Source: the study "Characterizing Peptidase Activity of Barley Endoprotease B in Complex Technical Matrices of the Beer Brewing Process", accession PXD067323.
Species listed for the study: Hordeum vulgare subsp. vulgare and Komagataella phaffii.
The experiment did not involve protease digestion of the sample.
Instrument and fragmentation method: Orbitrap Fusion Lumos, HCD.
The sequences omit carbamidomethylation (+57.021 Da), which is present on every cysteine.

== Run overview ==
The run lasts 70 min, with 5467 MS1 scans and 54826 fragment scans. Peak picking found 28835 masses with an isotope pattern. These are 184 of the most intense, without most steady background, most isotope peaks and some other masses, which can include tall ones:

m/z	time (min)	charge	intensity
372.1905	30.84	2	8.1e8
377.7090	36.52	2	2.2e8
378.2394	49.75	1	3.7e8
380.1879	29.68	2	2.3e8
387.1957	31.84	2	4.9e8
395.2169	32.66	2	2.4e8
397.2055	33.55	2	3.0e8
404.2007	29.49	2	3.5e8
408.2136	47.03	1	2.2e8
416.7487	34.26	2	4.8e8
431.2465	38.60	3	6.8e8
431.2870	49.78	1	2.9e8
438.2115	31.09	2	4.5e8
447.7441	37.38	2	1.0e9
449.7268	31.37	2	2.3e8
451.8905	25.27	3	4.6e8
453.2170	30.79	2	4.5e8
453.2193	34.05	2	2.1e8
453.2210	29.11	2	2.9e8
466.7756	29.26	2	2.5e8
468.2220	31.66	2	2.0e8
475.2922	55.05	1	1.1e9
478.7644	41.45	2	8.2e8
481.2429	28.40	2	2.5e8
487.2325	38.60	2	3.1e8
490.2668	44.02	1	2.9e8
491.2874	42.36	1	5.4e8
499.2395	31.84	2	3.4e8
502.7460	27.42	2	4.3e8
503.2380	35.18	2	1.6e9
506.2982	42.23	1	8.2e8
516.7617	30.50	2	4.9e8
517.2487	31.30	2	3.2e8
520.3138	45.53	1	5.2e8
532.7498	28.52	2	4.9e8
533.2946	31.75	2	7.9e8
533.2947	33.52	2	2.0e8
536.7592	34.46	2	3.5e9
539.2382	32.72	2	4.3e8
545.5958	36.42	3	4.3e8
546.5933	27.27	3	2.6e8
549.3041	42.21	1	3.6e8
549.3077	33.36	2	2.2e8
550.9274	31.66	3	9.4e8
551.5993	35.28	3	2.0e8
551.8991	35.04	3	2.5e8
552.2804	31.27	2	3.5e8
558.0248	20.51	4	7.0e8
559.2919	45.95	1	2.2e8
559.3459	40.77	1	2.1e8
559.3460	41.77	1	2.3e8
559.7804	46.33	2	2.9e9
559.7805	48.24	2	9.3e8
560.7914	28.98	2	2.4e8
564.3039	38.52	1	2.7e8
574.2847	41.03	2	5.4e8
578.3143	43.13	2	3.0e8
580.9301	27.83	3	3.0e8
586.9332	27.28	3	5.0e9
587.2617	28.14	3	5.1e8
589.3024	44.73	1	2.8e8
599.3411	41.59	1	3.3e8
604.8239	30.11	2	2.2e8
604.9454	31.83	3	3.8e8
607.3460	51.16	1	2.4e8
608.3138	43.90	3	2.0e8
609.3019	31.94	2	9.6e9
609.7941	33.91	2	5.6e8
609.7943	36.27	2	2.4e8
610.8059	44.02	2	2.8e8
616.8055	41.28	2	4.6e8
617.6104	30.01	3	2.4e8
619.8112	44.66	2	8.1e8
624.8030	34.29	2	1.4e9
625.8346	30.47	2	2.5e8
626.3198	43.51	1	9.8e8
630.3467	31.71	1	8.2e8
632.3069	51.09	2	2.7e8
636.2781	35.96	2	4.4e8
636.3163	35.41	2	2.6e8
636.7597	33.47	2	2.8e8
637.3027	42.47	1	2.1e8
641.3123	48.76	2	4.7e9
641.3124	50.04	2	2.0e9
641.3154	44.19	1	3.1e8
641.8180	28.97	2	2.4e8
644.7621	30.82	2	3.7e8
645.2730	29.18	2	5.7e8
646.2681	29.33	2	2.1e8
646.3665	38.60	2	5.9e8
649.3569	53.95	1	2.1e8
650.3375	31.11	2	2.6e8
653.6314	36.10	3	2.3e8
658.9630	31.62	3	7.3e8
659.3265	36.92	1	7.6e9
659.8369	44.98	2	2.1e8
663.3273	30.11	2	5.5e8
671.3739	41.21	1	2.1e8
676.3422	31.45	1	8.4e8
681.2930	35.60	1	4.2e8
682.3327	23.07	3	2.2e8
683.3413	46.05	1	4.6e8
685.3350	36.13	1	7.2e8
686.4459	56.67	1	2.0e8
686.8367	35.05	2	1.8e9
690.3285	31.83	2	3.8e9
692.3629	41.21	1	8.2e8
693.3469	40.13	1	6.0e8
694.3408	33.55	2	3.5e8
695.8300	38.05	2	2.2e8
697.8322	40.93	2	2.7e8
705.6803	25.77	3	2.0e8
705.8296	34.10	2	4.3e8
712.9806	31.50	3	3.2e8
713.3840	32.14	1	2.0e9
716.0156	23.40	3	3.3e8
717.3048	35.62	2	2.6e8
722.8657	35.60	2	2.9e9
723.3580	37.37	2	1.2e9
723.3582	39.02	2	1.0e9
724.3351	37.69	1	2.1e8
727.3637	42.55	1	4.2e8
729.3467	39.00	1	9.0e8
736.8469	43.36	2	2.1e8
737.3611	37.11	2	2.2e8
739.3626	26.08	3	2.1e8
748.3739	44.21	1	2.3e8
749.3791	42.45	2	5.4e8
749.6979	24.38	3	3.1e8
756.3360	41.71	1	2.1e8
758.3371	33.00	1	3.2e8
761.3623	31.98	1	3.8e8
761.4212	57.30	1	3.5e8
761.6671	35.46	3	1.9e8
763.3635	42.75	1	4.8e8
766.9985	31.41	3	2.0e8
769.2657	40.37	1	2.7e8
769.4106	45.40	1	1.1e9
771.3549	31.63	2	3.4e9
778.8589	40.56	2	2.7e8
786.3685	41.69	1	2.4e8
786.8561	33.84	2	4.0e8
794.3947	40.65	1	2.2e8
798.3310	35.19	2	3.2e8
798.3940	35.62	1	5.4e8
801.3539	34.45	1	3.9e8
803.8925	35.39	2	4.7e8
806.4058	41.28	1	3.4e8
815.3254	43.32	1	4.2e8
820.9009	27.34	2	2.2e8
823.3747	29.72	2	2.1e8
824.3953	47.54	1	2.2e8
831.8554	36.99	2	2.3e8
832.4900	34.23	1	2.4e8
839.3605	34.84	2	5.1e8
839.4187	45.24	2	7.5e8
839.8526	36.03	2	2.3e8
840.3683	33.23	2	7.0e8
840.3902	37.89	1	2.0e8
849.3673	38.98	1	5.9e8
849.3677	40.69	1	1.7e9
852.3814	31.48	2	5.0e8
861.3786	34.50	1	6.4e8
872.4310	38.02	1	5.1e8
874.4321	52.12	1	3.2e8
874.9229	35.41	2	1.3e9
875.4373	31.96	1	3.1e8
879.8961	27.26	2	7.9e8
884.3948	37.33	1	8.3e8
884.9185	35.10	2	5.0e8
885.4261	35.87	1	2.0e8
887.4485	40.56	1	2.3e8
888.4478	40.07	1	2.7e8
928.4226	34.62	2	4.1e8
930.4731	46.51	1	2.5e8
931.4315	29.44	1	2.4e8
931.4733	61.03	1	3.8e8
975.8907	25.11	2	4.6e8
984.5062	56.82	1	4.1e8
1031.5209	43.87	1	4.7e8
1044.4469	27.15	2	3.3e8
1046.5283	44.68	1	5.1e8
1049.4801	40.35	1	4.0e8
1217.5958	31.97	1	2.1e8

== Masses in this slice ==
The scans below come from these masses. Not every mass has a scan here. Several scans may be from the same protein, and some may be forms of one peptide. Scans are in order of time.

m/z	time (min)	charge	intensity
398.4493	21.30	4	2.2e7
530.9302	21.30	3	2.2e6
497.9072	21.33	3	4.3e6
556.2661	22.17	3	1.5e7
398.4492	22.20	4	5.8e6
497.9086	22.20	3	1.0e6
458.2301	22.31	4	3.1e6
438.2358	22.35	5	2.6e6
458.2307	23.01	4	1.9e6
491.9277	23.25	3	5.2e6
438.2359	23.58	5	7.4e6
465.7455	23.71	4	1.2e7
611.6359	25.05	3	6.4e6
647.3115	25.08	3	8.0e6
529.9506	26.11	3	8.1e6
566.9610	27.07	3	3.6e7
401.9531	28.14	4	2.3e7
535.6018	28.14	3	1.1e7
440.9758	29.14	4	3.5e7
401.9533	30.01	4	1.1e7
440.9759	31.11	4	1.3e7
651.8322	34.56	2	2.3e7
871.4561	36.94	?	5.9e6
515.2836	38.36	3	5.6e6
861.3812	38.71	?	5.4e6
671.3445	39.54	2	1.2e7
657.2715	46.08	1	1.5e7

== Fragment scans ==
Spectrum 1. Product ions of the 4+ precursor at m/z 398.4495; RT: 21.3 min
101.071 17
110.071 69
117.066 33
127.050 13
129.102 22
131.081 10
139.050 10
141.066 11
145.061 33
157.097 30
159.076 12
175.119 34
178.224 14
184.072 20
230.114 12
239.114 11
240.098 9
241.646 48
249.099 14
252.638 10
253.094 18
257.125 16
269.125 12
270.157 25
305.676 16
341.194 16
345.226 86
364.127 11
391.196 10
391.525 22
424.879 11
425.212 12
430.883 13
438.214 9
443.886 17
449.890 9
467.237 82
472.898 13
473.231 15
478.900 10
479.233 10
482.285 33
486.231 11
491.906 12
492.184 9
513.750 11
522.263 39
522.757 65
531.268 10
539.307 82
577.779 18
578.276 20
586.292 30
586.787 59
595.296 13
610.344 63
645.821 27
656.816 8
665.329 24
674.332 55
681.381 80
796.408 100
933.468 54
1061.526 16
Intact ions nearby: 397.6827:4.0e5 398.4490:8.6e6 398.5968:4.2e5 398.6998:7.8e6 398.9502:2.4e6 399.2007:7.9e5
First choice: VGSGTQQHDAAGHGIR (prob. 99%)
Source protein: Predicted protein (LOC123446525, F2ECH4, Hordeum vulgare)
Fragment annotation:
y8 796.408
y3 345.226
y5 539.307
y9++ 467.237
y7 681.381
imm H 110.071
y10-NH3++ 522.757
y6 610.344
y11-NH3++ 586.787
y13++ 674.332
y9 933.468
y4++ 241.646
y10-H2O++ 522.263
y1 175.119
int. GS 145.061
int. GS-CO 117.066
y4 482.285
b2 157.097
y11-H2O++ 586.292
y12++ 645.821
y5++ 270.157
y13-H2O++ 665.329
a2 129.102
int. HD 253.094
imm Q 101.071
y7++ 341.194
y10 1061.526
y6++ 305.676
int. QQ 257.125
b15+++ M+1 473.231
int. GS-H2O 127.050
y12+++ 430.883
b15+++ 472.898
y11++ 595.296
int. GT 159.076
int. TQ 230.114
int. GT-H2O 141.066
y14+++ M+1 479.233
int. GT-CO 131.081
y10++ 531.268
y14+++ 478.900
y13+++ 449.890

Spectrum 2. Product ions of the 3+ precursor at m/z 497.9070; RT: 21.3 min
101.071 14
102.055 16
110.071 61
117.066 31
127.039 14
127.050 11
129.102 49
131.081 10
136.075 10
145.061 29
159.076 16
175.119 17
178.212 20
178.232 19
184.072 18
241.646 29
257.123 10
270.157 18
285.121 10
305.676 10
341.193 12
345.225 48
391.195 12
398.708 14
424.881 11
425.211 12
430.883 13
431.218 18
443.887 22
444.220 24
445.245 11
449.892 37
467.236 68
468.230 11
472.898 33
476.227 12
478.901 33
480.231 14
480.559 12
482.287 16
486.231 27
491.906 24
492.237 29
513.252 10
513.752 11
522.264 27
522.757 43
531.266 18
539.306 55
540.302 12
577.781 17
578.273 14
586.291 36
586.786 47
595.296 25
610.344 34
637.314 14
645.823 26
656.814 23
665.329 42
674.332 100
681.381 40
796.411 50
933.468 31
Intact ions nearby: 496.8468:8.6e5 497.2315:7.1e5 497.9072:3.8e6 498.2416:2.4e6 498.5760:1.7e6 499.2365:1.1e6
Against scan 1, the neutral mass is about 99.07 Da lighter. The peaks in common include that scan's y9++, y10++, y11++, y12++, y12+++, y13++, y13+++ and y14+++.
First choice: GSGTQQHDAAGHGIR (prob. 99%)
Source protein: Predicted protein (LOC123446525, F2ECH4, Hordeum vulgare)
Fragment annotation:
y13++ 674.332
y9++ 467.236
imm H 110.071
y5 539.306
y8 796.411
y3 345.225
y11-NH3++ 586.786
y10-NH3++ 522.757
y13-H2O++ 665.329
y7 681.381
y13+++ 449.892
y11-H2O++ 586.291
y6 610.344
y14+++ 478.901
y9 933.468
a2 117.066
y4++ 241.646
parent-NH3+++ 492.237
b2 145.061
y10-H2O++ 522.264
y12++ 645.823
y11++ 595.296
parent-H2O+++ 491.906
b3-H2O 184.072
y10++ 531.266
y5++ 270.157
y12+++ M+1 431.218
y1 175.119
y4 482.287
int. GT 159.076
y12-NH3++ 637.314
y8++ 398.708
imm Q 101.071
y12+++ 430.883
y7++ 341.193
b2-H2O 127.050
int. QQ 257.123
b4-H2O 285.121
y6++ 305.676
int. GT-CO 131.081

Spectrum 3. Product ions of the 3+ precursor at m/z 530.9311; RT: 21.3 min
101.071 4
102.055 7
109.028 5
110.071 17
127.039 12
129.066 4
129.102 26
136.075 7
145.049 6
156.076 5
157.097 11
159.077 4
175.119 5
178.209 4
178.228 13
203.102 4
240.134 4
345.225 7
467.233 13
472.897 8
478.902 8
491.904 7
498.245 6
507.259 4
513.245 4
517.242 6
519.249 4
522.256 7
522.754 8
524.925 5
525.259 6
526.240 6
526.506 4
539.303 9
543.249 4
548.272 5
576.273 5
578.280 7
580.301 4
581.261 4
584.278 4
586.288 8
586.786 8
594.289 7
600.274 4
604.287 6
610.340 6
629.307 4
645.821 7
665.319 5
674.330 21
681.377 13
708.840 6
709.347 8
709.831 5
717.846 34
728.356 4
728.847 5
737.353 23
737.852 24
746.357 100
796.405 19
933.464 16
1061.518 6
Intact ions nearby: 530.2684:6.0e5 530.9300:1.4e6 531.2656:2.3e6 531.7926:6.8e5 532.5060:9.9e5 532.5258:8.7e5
The same neutral mass as scan 1, in a different charge state and at about the same time. Recurring here: that scan's y7, y8, y9, y9++, y10, y12++, y13++ and y14+++.
First choice: VGSGTQQHDAAGHGIR (prob. 99%)
Source protein: Predicted protein (LOC123446525, F2ECH4, Hordeum vulgare)
Fragment annotation:
y15++ 746.357
y14++ 717.846
a2 129.102
y15-NH3++ 737.852
y15-H2O++ 737.353
y13++ 674.330
y8 796.405
imm H 110.071
y9 933.464
y7 681.377
y9++ 467.233
b2 157.097
y5 539.303
y14+++ 478.902
b15++ M+1 709.347
y10-NH3++ 522.754
y11-NH3++ 586.786
y11-H2O++ 586.288
y10-H2O++ 522.256
y12++ 645.821
y3 345.225
parent-NH3+++ 525.259
y10 1061.518
y6 610.340
b15++ 708.840
y1 175.119
parent-H2O+++ 524.925
y13-H2O++ 665.319
int. AG 129.066
int. GT 159.077
imm Q 101.071

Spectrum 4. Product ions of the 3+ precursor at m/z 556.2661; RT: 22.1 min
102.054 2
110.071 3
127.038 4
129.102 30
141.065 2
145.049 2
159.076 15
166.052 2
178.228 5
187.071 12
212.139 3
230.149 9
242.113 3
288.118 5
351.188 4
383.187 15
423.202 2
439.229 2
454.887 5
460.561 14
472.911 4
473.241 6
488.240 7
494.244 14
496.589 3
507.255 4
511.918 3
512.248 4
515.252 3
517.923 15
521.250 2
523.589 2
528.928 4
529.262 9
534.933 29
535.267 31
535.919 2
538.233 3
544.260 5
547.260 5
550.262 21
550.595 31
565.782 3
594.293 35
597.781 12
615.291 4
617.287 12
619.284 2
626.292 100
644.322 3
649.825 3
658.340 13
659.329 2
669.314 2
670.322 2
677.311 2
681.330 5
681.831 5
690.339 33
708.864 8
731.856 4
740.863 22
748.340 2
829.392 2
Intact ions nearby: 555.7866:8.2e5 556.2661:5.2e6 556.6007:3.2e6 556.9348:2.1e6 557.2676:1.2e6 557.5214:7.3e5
First choice: DATKGTAQEARDRTM[Oxidation] (prob. 99%)
Source protein: Predicted protein (LOC123446525, F2ECH4, Hordeum vulgare)
Fragment annotation:
y11++ 626.292
y11-CH4SO++ 594.293
y12++ 690.339
parent-NH3+++ 550.595
parent-CH4SO+++ M+1 535.267
parent-CH4SO+++ 534.933
y13++ 740.863
parent-H2O+++ 550.262
y6++ 383.187
a2 159.076
y14+++ 517.923
y12+++ 460.561
y13+++ 494.244
y12-CH4SO++ 658.340
b2 187.071
y11-H2O++ 617.287
y10++ 597.781
int. TK 230.149
y13-CH4SO++ 708.864
b5 473.241
b3 288.118
y9++ 547.260
y12-NH3++ 681.831
y12-H2O++ 681.330
y6-CH4SO++ 351.188
y13-H2O++ 731.856
int. TK-H2O 212.139
y10-CH4SO++ 565.782
y4 538.233
y5-NH3 677.311
y6-NH3 748.340
imm E 102.054
y3 423.202
y1 166.052

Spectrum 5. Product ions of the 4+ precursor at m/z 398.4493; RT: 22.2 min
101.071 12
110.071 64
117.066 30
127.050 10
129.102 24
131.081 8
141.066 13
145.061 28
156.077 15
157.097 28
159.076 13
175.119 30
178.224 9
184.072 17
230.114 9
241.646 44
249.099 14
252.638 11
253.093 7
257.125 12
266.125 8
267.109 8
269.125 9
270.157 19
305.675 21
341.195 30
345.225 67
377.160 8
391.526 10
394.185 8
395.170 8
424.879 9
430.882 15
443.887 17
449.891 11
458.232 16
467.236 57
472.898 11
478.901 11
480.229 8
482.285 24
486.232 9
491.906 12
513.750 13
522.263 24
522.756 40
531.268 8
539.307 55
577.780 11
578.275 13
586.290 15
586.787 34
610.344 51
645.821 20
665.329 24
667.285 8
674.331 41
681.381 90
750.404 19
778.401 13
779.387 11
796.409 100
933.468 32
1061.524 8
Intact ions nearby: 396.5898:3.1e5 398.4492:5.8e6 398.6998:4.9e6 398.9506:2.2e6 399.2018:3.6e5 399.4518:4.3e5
Same precursor as scan 1. The peaks in common include that scan's y9++, y10, y10++, y12++, y12+++, y13++, y13+++ and y14+++.
First choice: VGSGTQQHDAAGHGIR (prob. 99%)
Source protein: Predicted protein (LOC123446525, F2ECH4, Hordeum vulgare)
Fragment annotation:
y8 796.409
y7 681.381
y3 345.225
imm H 110.071
y9++ 467.236
y5 539.307
y6 610.344
y4++ 241.646
y13++ 674.331
y10-NH3++ 522.756
y11-NH3++ 586.787
y9 933.468
y7++ 341.195
int. GS-CO 117.066
y1 175.119
int. GS 145.061
b2 157.097
y13-H2O++ 665.329
y10-H2O++ 522.263
a2 129.102
y4 482.285
y6++ 305.675
y12++ 645.821
y5++ 270.157
y9-H2O++ 458.232
y11-H2O++ 586.290
y12+++ 430.882
int. GT 159.076
int. GT-H2O 141.066
y8-H2O 778.401
int. QQ 257.125
imm Q 101.071
b15+++ 472.898
y13+++ 449.891
y14+++ 478.901
y8-NH3 779.387
int. GS-H2O 127.050
int. TQ 230.114
y10++ 531.268
y10 1061.524
int. HDAA 395.170
int. GT-CO 131.081
int. QH 266.125
int. QQH 394.185
int. HD 253.093

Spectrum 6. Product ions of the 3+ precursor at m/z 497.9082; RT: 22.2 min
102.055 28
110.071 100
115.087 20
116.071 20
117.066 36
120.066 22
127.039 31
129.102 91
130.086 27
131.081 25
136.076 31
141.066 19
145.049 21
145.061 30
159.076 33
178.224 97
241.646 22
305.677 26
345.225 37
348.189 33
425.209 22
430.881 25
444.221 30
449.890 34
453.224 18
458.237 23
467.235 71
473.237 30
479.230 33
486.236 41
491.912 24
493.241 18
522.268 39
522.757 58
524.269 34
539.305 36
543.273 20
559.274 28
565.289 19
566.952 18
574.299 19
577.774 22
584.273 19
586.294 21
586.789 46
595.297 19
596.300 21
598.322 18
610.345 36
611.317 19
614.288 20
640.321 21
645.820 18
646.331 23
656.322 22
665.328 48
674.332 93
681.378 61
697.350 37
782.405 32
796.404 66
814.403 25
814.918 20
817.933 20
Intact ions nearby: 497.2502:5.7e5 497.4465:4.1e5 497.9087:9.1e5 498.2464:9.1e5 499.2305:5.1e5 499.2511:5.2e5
Same precursor as scan 2. Shared peaks include scan 2's y7, y8, y9++, y11++, y12++, y12+++, y13++ and y13+++.
First choice: GSGTQQHDAAGHGIR (prob. 99%)
Source protein: Predicted protein (LOC123446525, F2ECH4, Hordeum vulgare)
Fragment annotation:
imm H 110.071
y13++ 674.332
y9++ 467.235
y8 796.404
y7 681.378
y10-NH3++ 522.757
y13-H2O++ 665.328
y11-NH3++ 586.789
y3 345.225
y6 610.345
y5 539.305
a2 117.066
y13+++ 449.890
int. GT 159.076
b2 145.061
y6++ 305.677
int. GT-CO 131.081
y12+++ 430.881
y9-H2O++ 458.237
y4++ 241.646
y11-H2O++ 586.294
y11++ 595.297
int. GT-H2O 141.066
y12++ 645.820

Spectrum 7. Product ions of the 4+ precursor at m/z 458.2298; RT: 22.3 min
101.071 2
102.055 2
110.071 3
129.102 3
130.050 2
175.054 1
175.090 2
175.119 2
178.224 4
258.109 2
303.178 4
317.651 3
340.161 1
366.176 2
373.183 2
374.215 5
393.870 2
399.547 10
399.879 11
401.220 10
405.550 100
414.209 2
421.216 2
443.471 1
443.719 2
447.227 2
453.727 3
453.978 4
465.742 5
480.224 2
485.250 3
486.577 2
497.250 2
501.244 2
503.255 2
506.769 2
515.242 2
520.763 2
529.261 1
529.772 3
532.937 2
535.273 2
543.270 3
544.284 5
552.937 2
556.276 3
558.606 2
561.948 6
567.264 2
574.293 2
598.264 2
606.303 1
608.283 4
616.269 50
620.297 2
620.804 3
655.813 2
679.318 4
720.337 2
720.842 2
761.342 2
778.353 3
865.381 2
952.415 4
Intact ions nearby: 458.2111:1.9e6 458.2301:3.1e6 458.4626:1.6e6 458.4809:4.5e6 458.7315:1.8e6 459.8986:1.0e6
First choice: [Acetyl]-SSRQDQREARAEAGAR (prob. 99%)
Source protein: Predicted protein (LOC123446525, F2ECH4, Hordeum vulgare)
Fragment annotation:
y11+++ 405.550
b5 616.269
y8++ 401.220
y9++ 465.742
y4 374.215
parent-NH3++++ 453.978
y3 303.178
parent-H2O++++ 453.727
y5-H2O 485.250
b10-NH3++ M+1 620.804
y1 175.119
y6 574.293
b11-NH3++ 655.813
y13+++ 486.577
int. QRE 414.209
b10-NH3++ 620.297
y5 503.255
b4 501.244
imm Q 101.071
b8++ 515.242
b3 373.183
b5-H2O 598.264
b1 130.050
a1 102.055
b12-NH3++ M+1 720.842
int. EAG 258.109
b12-NH3++ 720.337

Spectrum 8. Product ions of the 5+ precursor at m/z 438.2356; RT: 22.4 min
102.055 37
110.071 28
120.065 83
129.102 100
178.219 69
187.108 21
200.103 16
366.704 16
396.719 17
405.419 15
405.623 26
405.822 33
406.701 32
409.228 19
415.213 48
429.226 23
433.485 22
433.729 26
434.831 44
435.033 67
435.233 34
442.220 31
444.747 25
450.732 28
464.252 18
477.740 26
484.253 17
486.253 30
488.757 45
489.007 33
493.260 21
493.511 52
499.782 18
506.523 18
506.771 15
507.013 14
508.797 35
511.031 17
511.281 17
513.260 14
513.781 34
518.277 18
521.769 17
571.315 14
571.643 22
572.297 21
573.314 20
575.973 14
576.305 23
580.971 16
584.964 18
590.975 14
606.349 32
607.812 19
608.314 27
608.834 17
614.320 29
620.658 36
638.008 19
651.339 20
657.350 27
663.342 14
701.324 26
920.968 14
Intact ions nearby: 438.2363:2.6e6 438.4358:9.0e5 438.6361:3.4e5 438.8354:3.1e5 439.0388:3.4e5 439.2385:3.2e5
First choice: KAQETRDAAAEKARQAKDVT (prob. 99%)
Source protein: Predicted protein (LOC123446525, F2ECH4, Hordeum vulgare)
Fragment annotation:
y1 120.065
parent-NH3^5 M+1 435.033
b7++ 415.213
parent-NH3^5 434.831
y1-H2O 102.055
y17+++ 620.658
y9++ 508.797
parent-NH3^5 M+2 435.233
b7-NH3++ 406.701
b8-NH3++ 442.220
b9++ 486.253
b8++ 450.732
b9-NH3++ 477.740
y8++ 444.747
b16+++ M+1 576.305
y10++ 573.314
y7++ 409.228
y11++ 608.834
b10++ 521.769
b10-NH3++ 513.260
b16+++ 575.973
y18+++ 663.342

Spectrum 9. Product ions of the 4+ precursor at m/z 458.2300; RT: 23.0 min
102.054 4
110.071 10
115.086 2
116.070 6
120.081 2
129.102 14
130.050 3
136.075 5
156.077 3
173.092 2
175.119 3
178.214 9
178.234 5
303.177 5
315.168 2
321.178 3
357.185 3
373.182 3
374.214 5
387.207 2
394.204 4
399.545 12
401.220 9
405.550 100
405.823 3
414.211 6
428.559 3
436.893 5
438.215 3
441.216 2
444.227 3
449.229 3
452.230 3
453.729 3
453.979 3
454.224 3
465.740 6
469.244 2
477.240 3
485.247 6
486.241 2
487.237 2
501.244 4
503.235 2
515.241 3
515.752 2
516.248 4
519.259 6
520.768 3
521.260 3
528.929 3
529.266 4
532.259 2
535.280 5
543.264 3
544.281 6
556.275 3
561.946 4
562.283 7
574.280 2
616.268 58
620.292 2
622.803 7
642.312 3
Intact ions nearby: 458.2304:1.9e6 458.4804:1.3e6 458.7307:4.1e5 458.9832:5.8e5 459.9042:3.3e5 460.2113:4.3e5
Same precursor as scan 7. The peaks in common include scan 7's b5, b8++, y1, y3, y4, y8++, y9++ and y11+++.
First choice: [Acetyl]-SSRQDQREARAEAGAR (prob. 99%)
Source protein: Predicted protein (LOC123446525, F2ECH4, Hordeum vulgare)
Fragment annotation:
y11+++ 405.550
b5 616.268
y8++ 401.220
int. QRE 414.211
y9++ 465.740
y5-H2O 485.247
y4 374.214
y10-NH3++ 535.280
y3 303.177
b14+++ M+1 529.266
a1 102.054
b4 501.244
b3 373.182
parent-H2O++++ 453.729
b1 130.050
y1 175.119
parent-NH3++++ 453.979
b8++ 515.241
y6-H2O 556.275
b14+++ 528.929
y4-NH3 357.185
b10-NH3++ 620.292
b12+++ 486.241

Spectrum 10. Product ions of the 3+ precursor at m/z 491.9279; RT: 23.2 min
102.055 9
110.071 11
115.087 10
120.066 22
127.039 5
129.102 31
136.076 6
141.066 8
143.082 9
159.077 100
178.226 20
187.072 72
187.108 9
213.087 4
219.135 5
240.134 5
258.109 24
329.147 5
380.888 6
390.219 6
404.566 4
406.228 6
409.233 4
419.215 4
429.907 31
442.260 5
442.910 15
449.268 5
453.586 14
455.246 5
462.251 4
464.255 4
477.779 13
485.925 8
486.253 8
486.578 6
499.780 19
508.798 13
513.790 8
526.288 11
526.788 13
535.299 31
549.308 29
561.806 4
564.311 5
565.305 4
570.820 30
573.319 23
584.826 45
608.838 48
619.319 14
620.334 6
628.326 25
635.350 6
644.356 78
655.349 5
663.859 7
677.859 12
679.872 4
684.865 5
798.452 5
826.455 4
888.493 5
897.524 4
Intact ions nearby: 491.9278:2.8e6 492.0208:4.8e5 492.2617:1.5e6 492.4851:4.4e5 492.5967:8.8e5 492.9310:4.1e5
Relative to scan 8, this peptide measures about 713.38 Da lighter. The peaks in common include that scan's y1, y7++, y9++, y10++ and y11++.
First choice: DAAAEKARQAKDVT (prob. 99%)
Source protein: Predicted protein (LOC123446525, F2ECH4, Hordeum vulgare)
Fragment annotation:
a2 159.077
y12++ 644.356
b2 187.072
y11++ 608.838
y12+++ 429.907
b12++ 628.326
b3 258.109
y10++ 573.319
y1 120.066
b12-H2O++ 619.319
y13+++ 453.586
y9++ 508.798
b13++ 677.859
int. AA-CO 115.087
y1-H2O 102.055
int. AA 143.082
parent-H2O+++ 485.925
parent-NH3+++ 486.253
y11+++ 406.228
y12-H2O++ 635.350
y2 219.135
y10-H2O++ 564.311
b4 329.147
y8 888.493
b11-H2O++ 561.806
y13++ 679.872
y7++ 409.233

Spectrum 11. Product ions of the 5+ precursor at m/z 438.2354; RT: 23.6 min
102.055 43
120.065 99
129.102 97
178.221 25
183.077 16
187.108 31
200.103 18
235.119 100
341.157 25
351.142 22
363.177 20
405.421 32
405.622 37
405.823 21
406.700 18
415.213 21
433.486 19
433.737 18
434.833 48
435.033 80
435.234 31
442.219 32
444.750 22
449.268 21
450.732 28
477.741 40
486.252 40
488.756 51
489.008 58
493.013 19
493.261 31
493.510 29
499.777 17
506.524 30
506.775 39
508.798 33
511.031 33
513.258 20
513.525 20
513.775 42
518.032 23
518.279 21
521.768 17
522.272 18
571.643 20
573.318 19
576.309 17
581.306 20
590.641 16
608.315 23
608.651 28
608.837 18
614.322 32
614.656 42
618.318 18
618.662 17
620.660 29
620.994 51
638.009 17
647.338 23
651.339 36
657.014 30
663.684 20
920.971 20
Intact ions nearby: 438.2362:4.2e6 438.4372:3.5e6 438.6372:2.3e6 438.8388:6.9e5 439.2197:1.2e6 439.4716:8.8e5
The same precursor as scan 8. The peaks in common include that scan's b9++, b10++, y1, y8++, y9++, y10++, y11++ and y17+++.
First choice: KAQETRDAAAEKARQAKDVT (prob. 99%)
Source protein: Predicted protein (LOC123446525, F2ECH4, Hordeum vulgare)
Fragment annotation:
y1 120.065
parent-NH3^5 M+1 435.033
y17+++ M+1 620.994
parent-NH3^5 434.833
y1-H2O 102.055
b9-NH3++ 477.741
b9++ 486.252
y9++ 508.798
b8-NH3++ 442.219
parent-NH3^5 M+2 435.234
b18+++ 657.014
y17+++ 620.660
b8++ 450.732
y8++ 444.750
b7++ 415.213
b10-NH3++ 513.258
y10++ 573.318
b10++ M+1 522.272
y11++ 608.837
b7-NH3++ 406.700
b10++ 521.768

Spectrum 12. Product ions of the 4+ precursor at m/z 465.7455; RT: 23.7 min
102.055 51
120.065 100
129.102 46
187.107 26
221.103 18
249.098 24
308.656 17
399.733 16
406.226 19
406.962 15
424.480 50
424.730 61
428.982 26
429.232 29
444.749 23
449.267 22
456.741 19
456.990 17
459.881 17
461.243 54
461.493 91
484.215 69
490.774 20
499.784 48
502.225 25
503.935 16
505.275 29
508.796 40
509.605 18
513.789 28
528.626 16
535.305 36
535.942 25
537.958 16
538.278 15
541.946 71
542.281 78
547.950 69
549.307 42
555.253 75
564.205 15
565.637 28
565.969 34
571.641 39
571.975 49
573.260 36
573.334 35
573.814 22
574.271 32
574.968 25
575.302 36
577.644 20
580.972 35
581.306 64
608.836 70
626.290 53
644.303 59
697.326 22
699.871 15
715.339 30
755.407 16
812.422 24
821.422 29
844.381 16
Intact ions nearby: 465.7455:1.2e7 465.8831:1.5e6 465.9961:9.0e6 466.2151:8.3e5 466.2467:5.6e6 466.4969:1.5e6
Against scan 11, the neutral mass is about 327.19 Da lighter. Recurring here: that scan's y1, y8++, y9++ and y11++. Moved by the same mass, divided by the ion's charge: that scan's b18+++ to 547.950 (b15+++ here).
First choice: ETRDAAAEKARQAKDVT (prob. 99%)
Source protein: Predicted protein (LOC123446525, F2ECH4, Hordeum vulgare)
Fragment annotation:
y1 120.065
parent-NH3++++ 461.493
b5-H2O 555.253
y11++ 608.836
b4-H2O 484.215
b15+++ 547.950
b16+++ M+1 581.306
b6 644.303
parent-H2O++++ 461.243
b6-H2O 626.290
a1 102.055
y9++ 508.796
b5 573.260
b16+++ 580.972
b7 715.339
b15++ 821.422
b4 502.225
b15-H2O++ 812.422
y8++ 444.749
b7-H2O 697.326
y16+++ 577.644
y11+++ 406.226
b14+++ 509.605
b8 844.381

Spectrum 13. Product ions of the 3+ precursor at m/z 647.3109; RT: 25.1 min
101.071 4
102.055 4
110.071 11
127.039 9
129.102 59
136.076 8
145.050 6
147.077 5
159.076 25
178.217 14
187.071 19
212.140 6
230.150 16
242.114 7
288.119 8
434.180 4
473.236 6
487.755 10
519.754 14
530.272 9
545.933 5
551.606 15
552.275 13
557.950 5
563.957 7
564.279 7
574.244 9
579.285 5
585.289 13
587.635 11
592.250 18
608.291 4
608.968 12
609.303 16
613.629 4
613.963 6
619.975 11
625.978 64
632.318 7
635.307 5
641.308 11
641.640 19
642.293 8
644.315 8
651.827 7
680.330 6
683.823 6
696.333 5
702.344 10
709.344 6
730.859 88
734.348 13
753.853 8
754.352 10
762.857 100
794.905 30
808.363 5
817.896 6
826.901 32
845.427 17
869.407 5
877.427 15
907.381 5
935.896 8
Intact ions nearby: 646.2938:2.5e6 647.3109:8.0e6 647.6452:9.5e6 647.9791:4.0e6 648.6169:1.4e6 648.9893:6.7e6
Compared with scan 4, the neutral mass is about 273.13 Da heavier. Recurring here: scan 4's b2, b3 and b5. Moved by the same mass, divided by the ion's charge: scan 4's y3 to 696.333 (y6 here), y6++ to 519.754 (y9++ here), y9++ to 683.823 (y12++ here), y10++ to 734.348 (y13++ here), y11++ to 762.857 (y14++ here).
First choice: DATKGTAQEARDRTM[Oxidation]ATT (prob. 90%)
Source protein: Predicted protein (LOC123446525, F2ECH4, Hordeum vulgare)
Fragment annotation:
y14++ 762.857
y14-CH4SO++ 730.859
parent-CH4SO+++ 625.978
y15++ 826.901
y15-CH4SO++ 794.905
a2 159.076
parent-NH3+++ 641.640
b2 187.071
y16-CH4SO++ 845.427
y17+++ M+1 609.303
y15+++ 551.606
y16++ 877.427
y9++ 519.754
y16+++ 585.289
y13++ 734.348
y17+++ 608.968
parent-H2O+++ 641.308
y13-CH4SO++ 702.344
y9-CH4SO++ 487.755
y14-H2O++ M+1 754.352
y14-H2O++ 753.853
b3 288.119
y12-CH4SO++ 651.827
b5 473.236
y12++ 683.823
y15-H2O++ 817.896
y6 696.333
y1-H2O 102.055
imm Q 101.071

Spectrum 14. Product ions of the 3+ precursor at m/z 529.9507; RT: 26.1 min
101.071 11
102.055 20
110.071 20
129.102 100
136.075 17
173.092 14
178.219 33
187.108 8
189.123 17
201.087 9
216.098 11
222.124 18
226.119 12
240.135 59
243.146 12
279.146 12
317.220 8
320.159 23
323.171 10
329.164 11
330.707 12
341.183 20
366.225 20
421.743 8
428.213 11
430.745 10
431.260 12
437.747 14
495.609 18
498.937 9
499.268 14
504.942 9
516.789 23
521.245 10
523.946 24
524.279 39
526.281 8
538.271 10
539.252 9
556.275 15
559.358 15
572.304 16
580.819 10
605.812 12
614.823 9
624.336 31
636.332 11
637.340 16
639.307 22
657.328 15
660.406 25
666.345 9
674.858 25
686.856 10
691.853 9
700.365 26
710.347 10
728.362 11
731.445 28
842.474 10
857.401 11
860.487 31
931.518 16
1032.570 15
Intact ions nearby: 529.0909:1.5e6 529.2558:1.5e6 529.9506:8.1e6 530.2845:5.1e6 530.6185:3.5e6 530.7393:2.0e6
First choice: [Gln->pyro-Glu]-QKTSQTAEATKNKLG (prob. 99%)
Source protein: Predicted protein (LOC123446525, F2ECH4, Hordeum vulgare)
Fragment annotation:
b2 240.135
parent-NH3+++ 524.279
y8 860.487
y12++ 624.336
y7 731.445
b13++ 700.365
y13++ 674.858
y6 660.406
parent-H2O+++ 523.946
y10++ 516.789
b6-H2O++ 320.159
b6-H2O 639.307
y7++ 366.225
b3 341.183
imm E 102.055
b2-H2O 222.124
y2 189.123
y9 931.518
y11-NH3++ 572.304
b6 657.328
b5 556.275
y5 559.358
y10 1032.570
int. TA 173.092
int. KN 243.146
y6++ 330.707
y4 431.260
b8 857.401
b7 728.362
int. SQ 216.098
imm Q 101.071
b4 428.213
b6++ 329.164
y8++ 430.745
b3-H2O 323.171
y11++ 580.819
b7-H2O 710.347
y8-H2O 842.474
y13-NH3++ 666.345
b5-NH3 539.252
b13-NH3++ 691.853
int. AE 201.087
y3 317.220
y8-H2O++ 421.743

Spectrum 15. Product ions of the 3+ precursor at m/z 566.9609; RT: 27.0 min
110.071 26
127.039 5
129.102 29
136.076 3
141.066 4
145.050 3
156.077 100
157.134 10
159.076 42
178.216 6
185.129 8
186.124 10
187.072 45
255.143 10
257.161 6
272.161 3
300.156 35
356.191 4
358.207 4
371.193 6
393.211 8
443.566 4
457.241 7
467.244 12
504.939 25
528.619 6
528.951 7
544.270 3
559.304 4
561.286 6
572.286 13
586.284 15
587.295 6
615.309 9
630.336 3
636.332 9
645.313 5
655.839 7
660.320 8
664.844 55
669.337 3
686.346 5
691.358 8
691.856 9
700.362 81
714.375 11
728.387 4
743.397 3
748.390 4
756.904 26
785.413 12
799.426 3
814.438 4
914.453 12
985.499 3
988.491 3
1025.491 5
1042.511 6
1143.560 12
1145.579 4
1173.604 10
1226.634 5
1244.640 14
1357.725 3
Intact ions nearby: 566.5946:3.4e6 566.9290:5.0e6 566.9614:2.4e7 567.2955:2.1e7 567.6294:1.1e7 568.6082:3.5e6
First choice: DALAGKTQEAKETTVH (prob. 99%)
Source protein: Predicted protein (LOC123446525, F2ECH4, Hordeum vulgare)
Fragment annotation:
y1 156.077
y13++ 700.362
y12++ 664.844
b2 187.072
a2 159.076
b3 300.156
imm H 110.071
y14++ 756.904
y14+++ 504.939
y5 586.284
y10++ 572.286
b8 785.413
y10 1143.560
y13+++ 467.244
b9 914.453
y6 714.375
y2 255.143
int. GK 186.124
int. AL-CO 157.134
y11++ 636.332
y13-NH3++ 691.856
y13-H2O++ 691.358
b8++ 393.211
int. AL 185.129
y4 457.241
y15+++ M+1 528.951
y12-H2O++ 655.839
b4 371.193
y15+++ 528.619
parent-NH3+++ 561.286
y9 1042.511
int. AGK 257.161
y9-NH3 1025.491
y3 356.191
int. KTQ 358.207
y14-NH3++ 748.390
a3 272.161
b10 985.499

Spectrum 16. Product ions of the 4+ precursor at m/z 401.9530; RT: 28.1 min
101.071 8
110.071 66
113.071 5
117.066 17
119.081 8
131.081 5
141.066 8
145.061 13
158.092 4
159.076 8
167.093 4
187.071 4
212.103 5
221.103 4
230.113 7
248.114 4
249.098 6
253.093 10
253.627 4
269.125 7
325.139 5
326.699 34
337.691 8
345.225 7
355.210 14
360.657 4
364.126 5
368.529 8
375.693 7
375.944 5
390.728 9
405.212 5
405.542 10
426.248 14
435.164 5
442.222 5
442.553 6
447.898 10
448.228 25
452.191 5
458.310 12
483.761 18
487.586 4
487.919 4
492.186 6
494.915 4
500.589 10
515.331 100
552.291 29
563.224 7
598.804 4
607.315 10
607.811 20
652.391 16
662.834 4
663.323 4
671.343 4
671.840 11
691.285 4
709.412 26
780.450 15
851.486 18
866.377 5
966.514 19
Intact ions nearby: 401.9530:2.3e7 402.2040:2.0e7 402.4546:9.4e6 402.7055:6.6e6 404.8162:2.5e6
First choice: SGTQQHDAAGHGIRLG (prob. 99%)
Source protein: Predicted protein (LOC123446525, F2ECH4, Hordeum vulgare)
Fragment annotation:
y5 515.331
imm H 110.071
y6++ 326.699
y11++ 552.291
y7 709.412
y12-NH3++ 607.811
y10 966.514
y9 851.486
y10++ 483.761
a2 117.066
y6 652.391
y8 780.450
y9++ 426.248
y7++ 355.210
b2 145.061
y4 458.310
y13-NH3++ 671.840
y12-H2O++ 607.315
int. HD 253.093
y8++ 390.728
y11+++ 368.529
imm Q 101.071
int. GT-H2O 141.066
int. GT 159.076
int. TQ 230.113
y3 345.225
int. GT-CO 131.081
int. QHDA 452.191
int. TQ-H2O 212.103
int. DA 187.071
y13-H2O++ 671.343
y14+++ M+1 487.919
y14+++ 487.586

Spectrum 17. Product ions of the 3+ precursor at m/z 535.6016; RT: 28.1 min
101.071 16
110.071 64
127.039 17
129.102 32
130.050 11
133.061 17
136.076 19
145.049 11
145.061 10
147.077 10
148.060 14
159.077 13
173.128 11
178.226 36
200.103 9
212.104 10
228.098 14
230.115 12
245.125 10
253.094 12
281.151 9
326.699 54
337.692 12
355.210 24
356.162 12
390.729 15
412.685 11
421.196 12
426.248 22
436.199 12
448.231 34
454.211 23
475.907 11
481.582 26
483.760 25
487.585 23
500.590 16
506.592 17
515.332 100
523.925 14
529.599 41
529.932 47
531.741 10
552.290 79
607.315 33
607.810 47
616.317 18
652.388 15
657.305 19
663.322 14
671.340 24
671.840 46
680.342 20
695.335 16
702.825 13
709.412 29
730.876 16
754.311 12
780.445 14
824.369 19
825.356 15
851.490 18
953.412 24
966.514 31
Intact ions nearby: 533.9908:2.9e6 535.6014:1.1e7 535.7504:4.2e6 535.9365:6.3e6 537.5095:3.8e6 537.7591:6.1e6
Same neutral mass as scan 16, at another charge and at about the same time. The peaks in common include that scan's y8, y8++, y9, y9++, y10, y10++, y11++ and y14+++.
First choice: SGTQQHDAAGHGIRLG (prob. 99%)
Source protein: Predicted protein (LOC123446525, F2ECH4, Hordeum vulgare)
Fragment annotation:
y5 515.332
y11++ 552.290
imm H 110.071
y6++ 326.699
y12-NH3++ 607.810
parent-NH3+++ 529.932
y13-NH3++ 671.840
parent-H2O+++ 529.599
y12-H2O++ 607.315
y10 966.514
y7 709.412
y10++ 483.760
y13-H2O++ 671.340
b10 953.412
y7++ 355.210
y14+++ 487.585
y9++ 426.248
y13++ 680.342
y12++ 616.317
y9 851.490
y15+++ 506.592
imm Q 101.071
y14++ 730.876
y6 652.388
b8 825.356
y8++ 390.729
y8 780.445
b3-H2O 228.098
int. GT 159.077
b4-H2O 356.162
int. TQ 230.115
b7 754.311
int. HD 253.094
int. TQ-H2O 212.104
b2 145.061
int. AAG 200.103

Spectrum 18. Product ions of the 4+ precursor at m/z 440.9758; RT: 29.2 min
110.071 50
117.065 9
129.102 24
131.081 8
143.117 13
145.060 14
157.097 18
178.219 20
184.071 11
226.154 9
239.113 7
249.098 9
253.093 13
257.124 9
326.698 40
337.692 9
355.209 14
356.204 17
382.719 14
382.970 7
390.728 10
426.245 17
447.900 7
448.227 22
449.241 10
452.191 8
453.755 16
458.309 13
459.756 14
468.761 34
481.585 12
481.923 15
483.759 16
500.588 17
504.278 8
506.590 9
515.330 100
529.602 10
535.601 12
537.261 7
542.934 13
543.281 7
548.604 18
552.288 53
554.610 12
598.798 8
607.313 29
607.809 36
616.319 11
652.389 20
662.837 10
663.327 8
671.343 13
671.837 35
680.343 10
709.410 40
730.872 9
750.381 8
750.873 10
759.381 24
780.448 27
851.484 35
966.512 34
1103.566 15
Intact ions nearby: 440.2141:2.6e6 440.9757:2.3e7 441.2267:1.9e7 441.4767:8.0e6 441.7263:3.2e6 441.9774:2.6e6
Against scan 17, this peptide measures about 156.09 Da heavier. Recurring here: that scan's y9++, y10, y10++, y11++, y12++, y13++, y14++ and y15+++.
First choice: VGSGTQQHDAAGHGIRLG (prob. 99%)
Source protein: Predicted protein (LOC123446525, F2ECH4, Hordeum vulgare)
Fragment annotation:
y5 515.330
y11++ 552.288
imm H 110.071
y7 709.410
y6++ 326.698
y12-NH3++ 607.809
y9 851.484
y13-NH3++ 671.837
y10 966.512
y12-H2O++ 607.313
y8 780.448
y15++ 759.381
a2 129.102
y6 652.389
b2 157.097
y9++ 426.245
y10++ 483.759
y11 1103.566
int. GS 145.060
y7++ 355.209
int. HD 253.093
y13-H2O++ 671.343
y4 458.309
y17+++ 554.610
y16+++ 535.601
y12++ 616.319
y15-NH3++ 750.873
y13++ 680.343
y8++ 390.728
y15+++ 506.590
int. QQ 257.124
y14++ 730.872
int. GS-CO 117.065
int. QHDA 452.191
y15-H2O++ 750.381
y11-H2O++ 543.281

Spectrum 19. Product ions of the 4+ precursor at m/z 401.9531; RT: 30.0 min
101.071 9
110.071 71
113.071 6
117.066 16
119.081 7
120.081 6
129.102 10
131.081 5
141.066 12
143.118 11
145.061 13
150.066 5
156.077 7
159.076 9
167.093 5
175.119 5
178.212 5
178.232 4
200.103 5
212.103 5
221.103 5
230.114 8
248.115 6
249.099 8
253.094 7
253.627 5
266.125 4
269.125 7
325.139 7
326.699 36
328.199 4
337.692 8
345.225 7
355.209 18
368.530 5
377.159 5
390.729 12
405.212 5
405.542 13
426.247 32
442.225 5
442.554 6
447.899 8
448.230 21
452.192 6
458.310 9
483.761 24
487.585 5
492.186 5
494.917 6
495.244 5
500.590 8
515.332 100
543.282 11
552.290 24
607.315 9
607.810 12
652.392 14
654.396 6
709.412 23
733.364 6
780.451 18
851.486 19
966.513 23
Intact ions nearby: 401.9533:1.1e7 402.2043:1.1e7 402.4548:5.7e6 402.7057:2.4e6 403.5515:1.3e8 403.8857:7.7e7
Same neutral mass as scan 17, at another charge, but 2 min later. The peaks in common include that scan's y8, y8++, y9, y9++, y10, y10++, y11++ and y14+++.
First choice: SGTQQHDAAGHGIRLG (prob. 99%)
Source protein: Predicted protein (LOC123446525, F2ECH4, Hordeum vulgare)
Fragment annotation:
y5 515.332
imm H 110.071
y6++ 326.699
y9++ 426.247
y10++ 483.761
y11++ 552.290
y7 709.412
y10 966.513
y9 851.486
y7++ 355.209
y8 780.451
a2 117.066
y6 652.392
b2 145.061
y8++ 390.729
int. GT-H2O 141.066
y12-NH3++ 607.810
y11-H2O++ 543.282
y12-H2O++ 607.315
imm Q 101.071
int. GT 159.076
y4 458.310
int. TQ 230.114
int. HD 253.094
y3 345.225
int. QHDA 452.192
y11+++ 368.530
int. TQ-H2O 212.103
int. GT-CO 131.081
int. AAG 200.103
y14+++ 487.585
int. QH 266.125
y3-NH3 328.199

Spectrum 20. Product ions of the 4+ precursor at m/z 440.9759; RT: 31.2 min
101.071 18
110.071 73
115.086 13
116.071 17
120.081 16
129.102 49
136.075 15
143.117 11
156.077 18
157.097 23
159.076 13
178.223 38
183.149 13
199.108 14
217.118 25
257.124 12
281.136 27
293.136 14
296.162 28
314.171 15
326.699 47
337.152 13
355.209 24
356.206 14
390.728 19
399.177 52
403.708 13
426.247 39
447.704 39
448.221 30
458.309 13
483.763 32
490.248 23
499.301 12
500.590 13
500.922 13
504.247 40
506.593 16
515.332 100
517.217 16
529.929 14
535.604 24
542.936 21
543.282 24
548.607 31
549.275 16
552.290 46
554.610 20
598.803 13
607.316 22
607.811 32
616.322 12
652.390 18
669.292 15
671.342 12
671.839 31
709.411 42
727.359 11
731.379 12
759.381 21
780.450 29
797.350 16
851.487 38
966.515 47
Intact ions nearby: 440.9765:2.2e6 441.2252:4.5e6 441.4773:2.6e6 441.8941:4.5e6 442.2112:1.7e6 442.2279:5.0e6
The same precursor as scan 18, but 2 min later. Recurring here: scan 18's y10, y10++, y11++, y12++, y15++, y15+++, y16+++ and y17+++.
First choice: VGSGTQQHDAAGHGIRLG (prob. 99%)
Source protein: Predicted protein (LOC123446525, F2ECH4, Hordeum vulgare)
Fragment annotation:
y5 515.332
imm H 110.071
a2 129.102
y10 966.515
y6++ 326.699
y11++ 552.290
y7 709.411
y9++ 426.247
y9 851.487
y12-NH3++ 607.811
y10++ 483.763
y13-NH3++ 671.839
y8 780.450
y16+++ 535.604
y11-H2O++ 543.282
y7++ 355.209
b2 157.097
y12-H2O++ 607.316
y15++ 759.381
y17+++ 554.610
y8++ 390.728
imm Q 101.071
y6 652.390
y15+++ 506.593
int. GT 159.076
y4 458.309
y13-H2O++ 671.342
y12++ 616.322
int. QQ 257.124

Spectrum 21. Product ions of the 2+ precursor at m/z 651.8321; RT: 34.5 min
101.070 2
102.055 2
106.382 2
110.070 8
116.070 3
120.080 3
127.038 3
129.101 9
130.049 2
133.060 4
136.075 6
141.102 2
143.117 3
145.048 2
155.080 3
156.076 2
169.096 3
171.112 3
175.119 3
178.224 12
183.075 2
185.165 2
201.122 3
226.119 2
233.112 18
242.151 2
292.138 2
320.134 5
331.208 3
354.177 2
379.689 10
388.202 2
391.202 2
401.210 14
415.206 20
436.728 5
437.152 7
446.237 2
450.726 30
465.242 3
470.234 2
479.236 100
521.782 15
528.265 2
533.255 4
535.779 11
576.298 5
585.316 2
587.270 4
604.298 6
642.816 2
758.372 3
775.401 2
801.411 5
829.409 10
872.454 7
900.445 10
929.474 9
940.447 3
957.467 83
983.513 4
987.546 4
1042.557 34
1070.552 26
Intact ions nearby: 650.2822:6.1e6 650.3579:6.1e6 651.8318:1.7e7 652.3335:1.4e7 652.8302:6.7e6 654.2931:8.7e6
First choice: [Gln->pyro-Glu]-QAHGRAPGAAGIVD (prob. 99%)
Source protein: Predicted protein (LOC123410346, F2E8B4, Hordeum vulgare)
Fragment annotation:
b11++ 479.236
b11 957.467
a12 1042.557
b10++ 450.726
b12 1070.552
b9++ 415.206
y2 233.112
b12++ 535.779
b9 829.409
b10 900.445
b8++ 379.689
a11 929.474
imm H 110.070
a10 872.454
b6 604.298
a6 576.298
b3 320.134
a9 801.411
y11 983.513
b5 533.255
b6-NH3 587.270
int. GI-CO 143.117
b8 758.372
a2 155.080
int. AP 169.096
int. GI 171.112
b11-NH3 940.447
a3 292.138
b11-H2O++ 470.234
parent-H2O++ 642.816
imm Q 101.070
int. APG 226.119
b13++ 585.316
int. PGAAG 354.177
int. AGI 242.151
b2 183.075
int. AP-CO 141.102

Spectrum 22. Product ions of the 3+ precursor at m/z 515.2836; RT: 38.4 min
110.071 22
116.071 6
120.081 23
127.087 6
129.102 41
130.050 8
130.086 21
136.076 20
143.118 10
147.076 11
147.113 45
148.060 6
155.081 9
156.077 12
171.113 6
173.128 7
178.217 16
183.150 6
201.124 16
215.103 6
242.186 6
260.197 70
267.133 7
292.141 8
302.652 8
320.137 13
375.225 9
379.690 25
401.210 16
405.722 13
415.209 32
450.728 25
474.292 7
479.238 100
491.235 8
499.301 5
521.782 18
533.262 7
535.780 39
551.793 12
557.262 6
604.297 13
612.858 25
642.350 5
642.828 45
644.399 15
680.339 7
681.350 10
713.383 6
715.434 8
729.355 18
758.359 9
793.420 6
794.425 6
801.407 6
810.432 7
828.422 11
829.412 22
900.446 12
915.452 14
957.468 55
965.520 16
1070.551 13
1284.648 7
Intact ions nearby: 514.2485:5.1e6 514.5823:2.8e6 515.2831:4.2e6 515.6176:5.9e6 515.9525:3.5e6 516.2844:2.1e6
Relative to scan 21, this peptide measures about 241.18 Da heavier. Recurring here: that scan's b9, b9++, b10, b10++, b11, b11++, b12 and b12++. Shifted by that mass: scan 21's y2 to 474.292 (y4 here).
First choice: [Gln->pyro-Glu]-QAHGRAPGAAGIVDIK (prob. 99%)
Source protein: Predicted protein (LOC123410346, F2E8B4, Hordeum vulgare)
Fragment annotation:
b11++ 479.238
y2 260.197
b11 957.468
y1 147.113
b14++ 642.828
y1-H2O 129.102
b12++ 535.780
b9++ 415.209
b10++ 450.728
b8++ 379.690
y13++ 612.858
b9 829.412
imm H 110.071
y1-NH3 130.086
y6 644.399
b3 320.137
b6 604.297
b12 1070.551
b10 900.446
int. GI-CO 143.118
a2 155.081
y3 375.225
b6++ 302.652
y7 715.434
a3 292.141
b14 1284.648
y4 474.292
b5++ 267.133
b5 533.262
int. GI 171.113
y2-H2O 242.186
int. VD 215.103

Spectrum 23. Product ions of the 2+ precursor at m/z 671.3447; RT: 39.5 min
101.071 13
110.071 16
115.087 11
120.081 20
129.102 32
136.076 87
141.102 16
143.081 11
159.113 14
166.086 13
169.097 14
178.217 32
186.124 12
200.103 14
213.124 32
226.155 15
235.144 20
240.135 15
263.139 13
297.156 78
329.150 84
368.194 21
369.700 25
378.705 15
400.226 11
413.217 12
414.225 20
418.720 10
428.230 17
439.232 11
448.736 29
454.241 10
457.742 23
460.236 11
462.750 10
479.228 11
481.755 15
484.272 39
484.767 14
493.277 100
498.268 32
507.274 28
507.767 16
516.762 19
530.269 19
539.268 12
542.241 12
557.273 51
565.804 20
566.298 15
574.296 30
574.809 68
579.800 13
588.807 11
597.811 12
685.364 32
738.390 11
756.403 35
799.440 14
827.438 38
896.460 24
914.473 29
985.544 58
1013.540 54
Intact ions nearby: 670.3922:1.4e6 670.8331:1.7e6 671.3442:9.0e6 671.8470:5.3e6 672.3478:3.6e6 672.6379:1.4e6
First choice: ERAAEKAASVYF (prob. 99%)
Source protein: Predicted protein (LOC123446525, F2ECH4, Hordeum vulgare)
Fragment annotation:
imm Y 136.076
y2 329.150
a10 985.544
b10 1013.540
b5 557.273
b8 827.438
b7 756.403
b6 685.364
b10-H2O++ 498.268
b9 914.473
b9-H2O++ 448.736
b10++ 507.274
b7-H2O++ 369.700
b9-H2O 896.460
b9++ 457.742
int. VY-CO 235.144
imm F 120.081
b8++ 414.225
b4 428.230
b7++ 378.705
a8 799.440
int. VY 263.139
b11-H2O++ 579.800
y1 166.086
y11-H2O++ 597.811
b11++ 588.807
b7-H2O 738.390
int. AA 143.081
int. AA-CO 115.087

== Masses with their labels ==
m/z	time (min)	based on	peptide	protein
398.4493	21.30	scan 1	VGSGTQQHDAAGHGIR	Predicted protein (F2ECH4)
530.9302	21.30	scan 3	VGSGTQQHDAAGHGIR	Predicted protein (F2ECH4)
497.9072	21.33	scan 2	GSGTQQHDAAGHGIR	Predicted protein (F2ECH4)
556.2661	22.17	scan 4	DATKGTAQEARDRTM[Oxidation]	Predicted protein (F2ECH4)
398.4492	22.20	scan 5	VGSGTQQHDAAGHGIR	Predicted protein (F2ECH4)
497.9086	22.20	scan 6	GSGTQQHDAAGHGIR	Predicted protein (F2ECH4)
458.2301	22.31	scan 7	[Acetyl]-SSRQDQREARAEAGAR	Predicted protein (F2ECH4)
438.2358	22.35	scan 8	KAQETRDAAAEKARQAKDVT	Predicted protein (F2ECH4)
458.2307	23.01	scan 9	[Acetyl]-SSRQDQREARAEAGAR	Predicted protein (F2ECH4)
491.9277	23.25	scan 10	DAAAEKARQAKDVT	Predicted protein (F2ECH4)
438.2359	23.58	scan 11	KAQETRDAAAEKARQAKDVT	Predicted protein (F2ECH4)
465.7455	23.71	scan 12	ETRDAAAEKARQAKDVT	Predicted protein (F2ECH4)
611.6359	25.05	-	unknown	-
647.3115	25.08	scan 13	DATKGTAQEARDRTM[Oxidation]ATT	Predicted protein (F2ECH4)
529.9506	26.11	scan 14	[Gln->pyro-Glu]-QKTSQTAEATKNKLG	Predicted protein (F2ECH4)
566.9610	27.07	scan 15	DALAGKTQEAKETTVH	Predicted protein (F2ECH4)
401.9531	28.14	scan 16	SGTQQHDAAGHGIRLG	Predicted protein (F2ECH4)
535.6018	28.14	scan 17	SGTQQHDAAGHGIRLG	Predicted protein (F2ECH4)
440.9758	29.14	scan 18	VGSGTQQHDAAGHGIRLG	Predicted protein (F2ECH4)
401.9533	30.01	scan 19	SGTQQHDAAGHGIRLG	Predicted protein (F2ECH4)
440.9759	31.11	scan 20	VGSGTQQHDAAGHGIRLG	Predicted protein (F2ECH4)
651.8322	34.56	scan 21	[Gln->pyro-Glu]-QAHGRAPGAAGIVD	Predicted protein (F2E8B4)
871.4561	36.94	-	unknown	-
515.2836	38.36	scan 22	[Gln->pyro-Glu]-QAHGRAPGAAGIVDIK	Predicted protein (F2E8B4)
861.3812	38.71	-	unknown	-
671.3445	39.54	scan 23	ERAAEKAASVYF	Predicted protein (F2ECH4)
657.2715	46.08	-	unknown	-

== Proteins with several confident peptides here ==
- Scans 1, 2, 3, 4, 5, 6, 7, 8, 9, 10, 11, 12, 13, 14, 15, 16, 17, 18, 19, 20 and 23: 13 peptides of Predicted protein (LOC123446525, F2ECH4, Hordeum vulgare). These scans cover residues 2-17, 166-180, 184-219, 228-245, 287-304 and 313-324 of its 362 residues.
- Scans 21 and 22: 2 peptides of Predicted protein (LOC123410346, F2E8B4, Hordeum vulgare). These scans cover residues 123-138 of its 300 residues.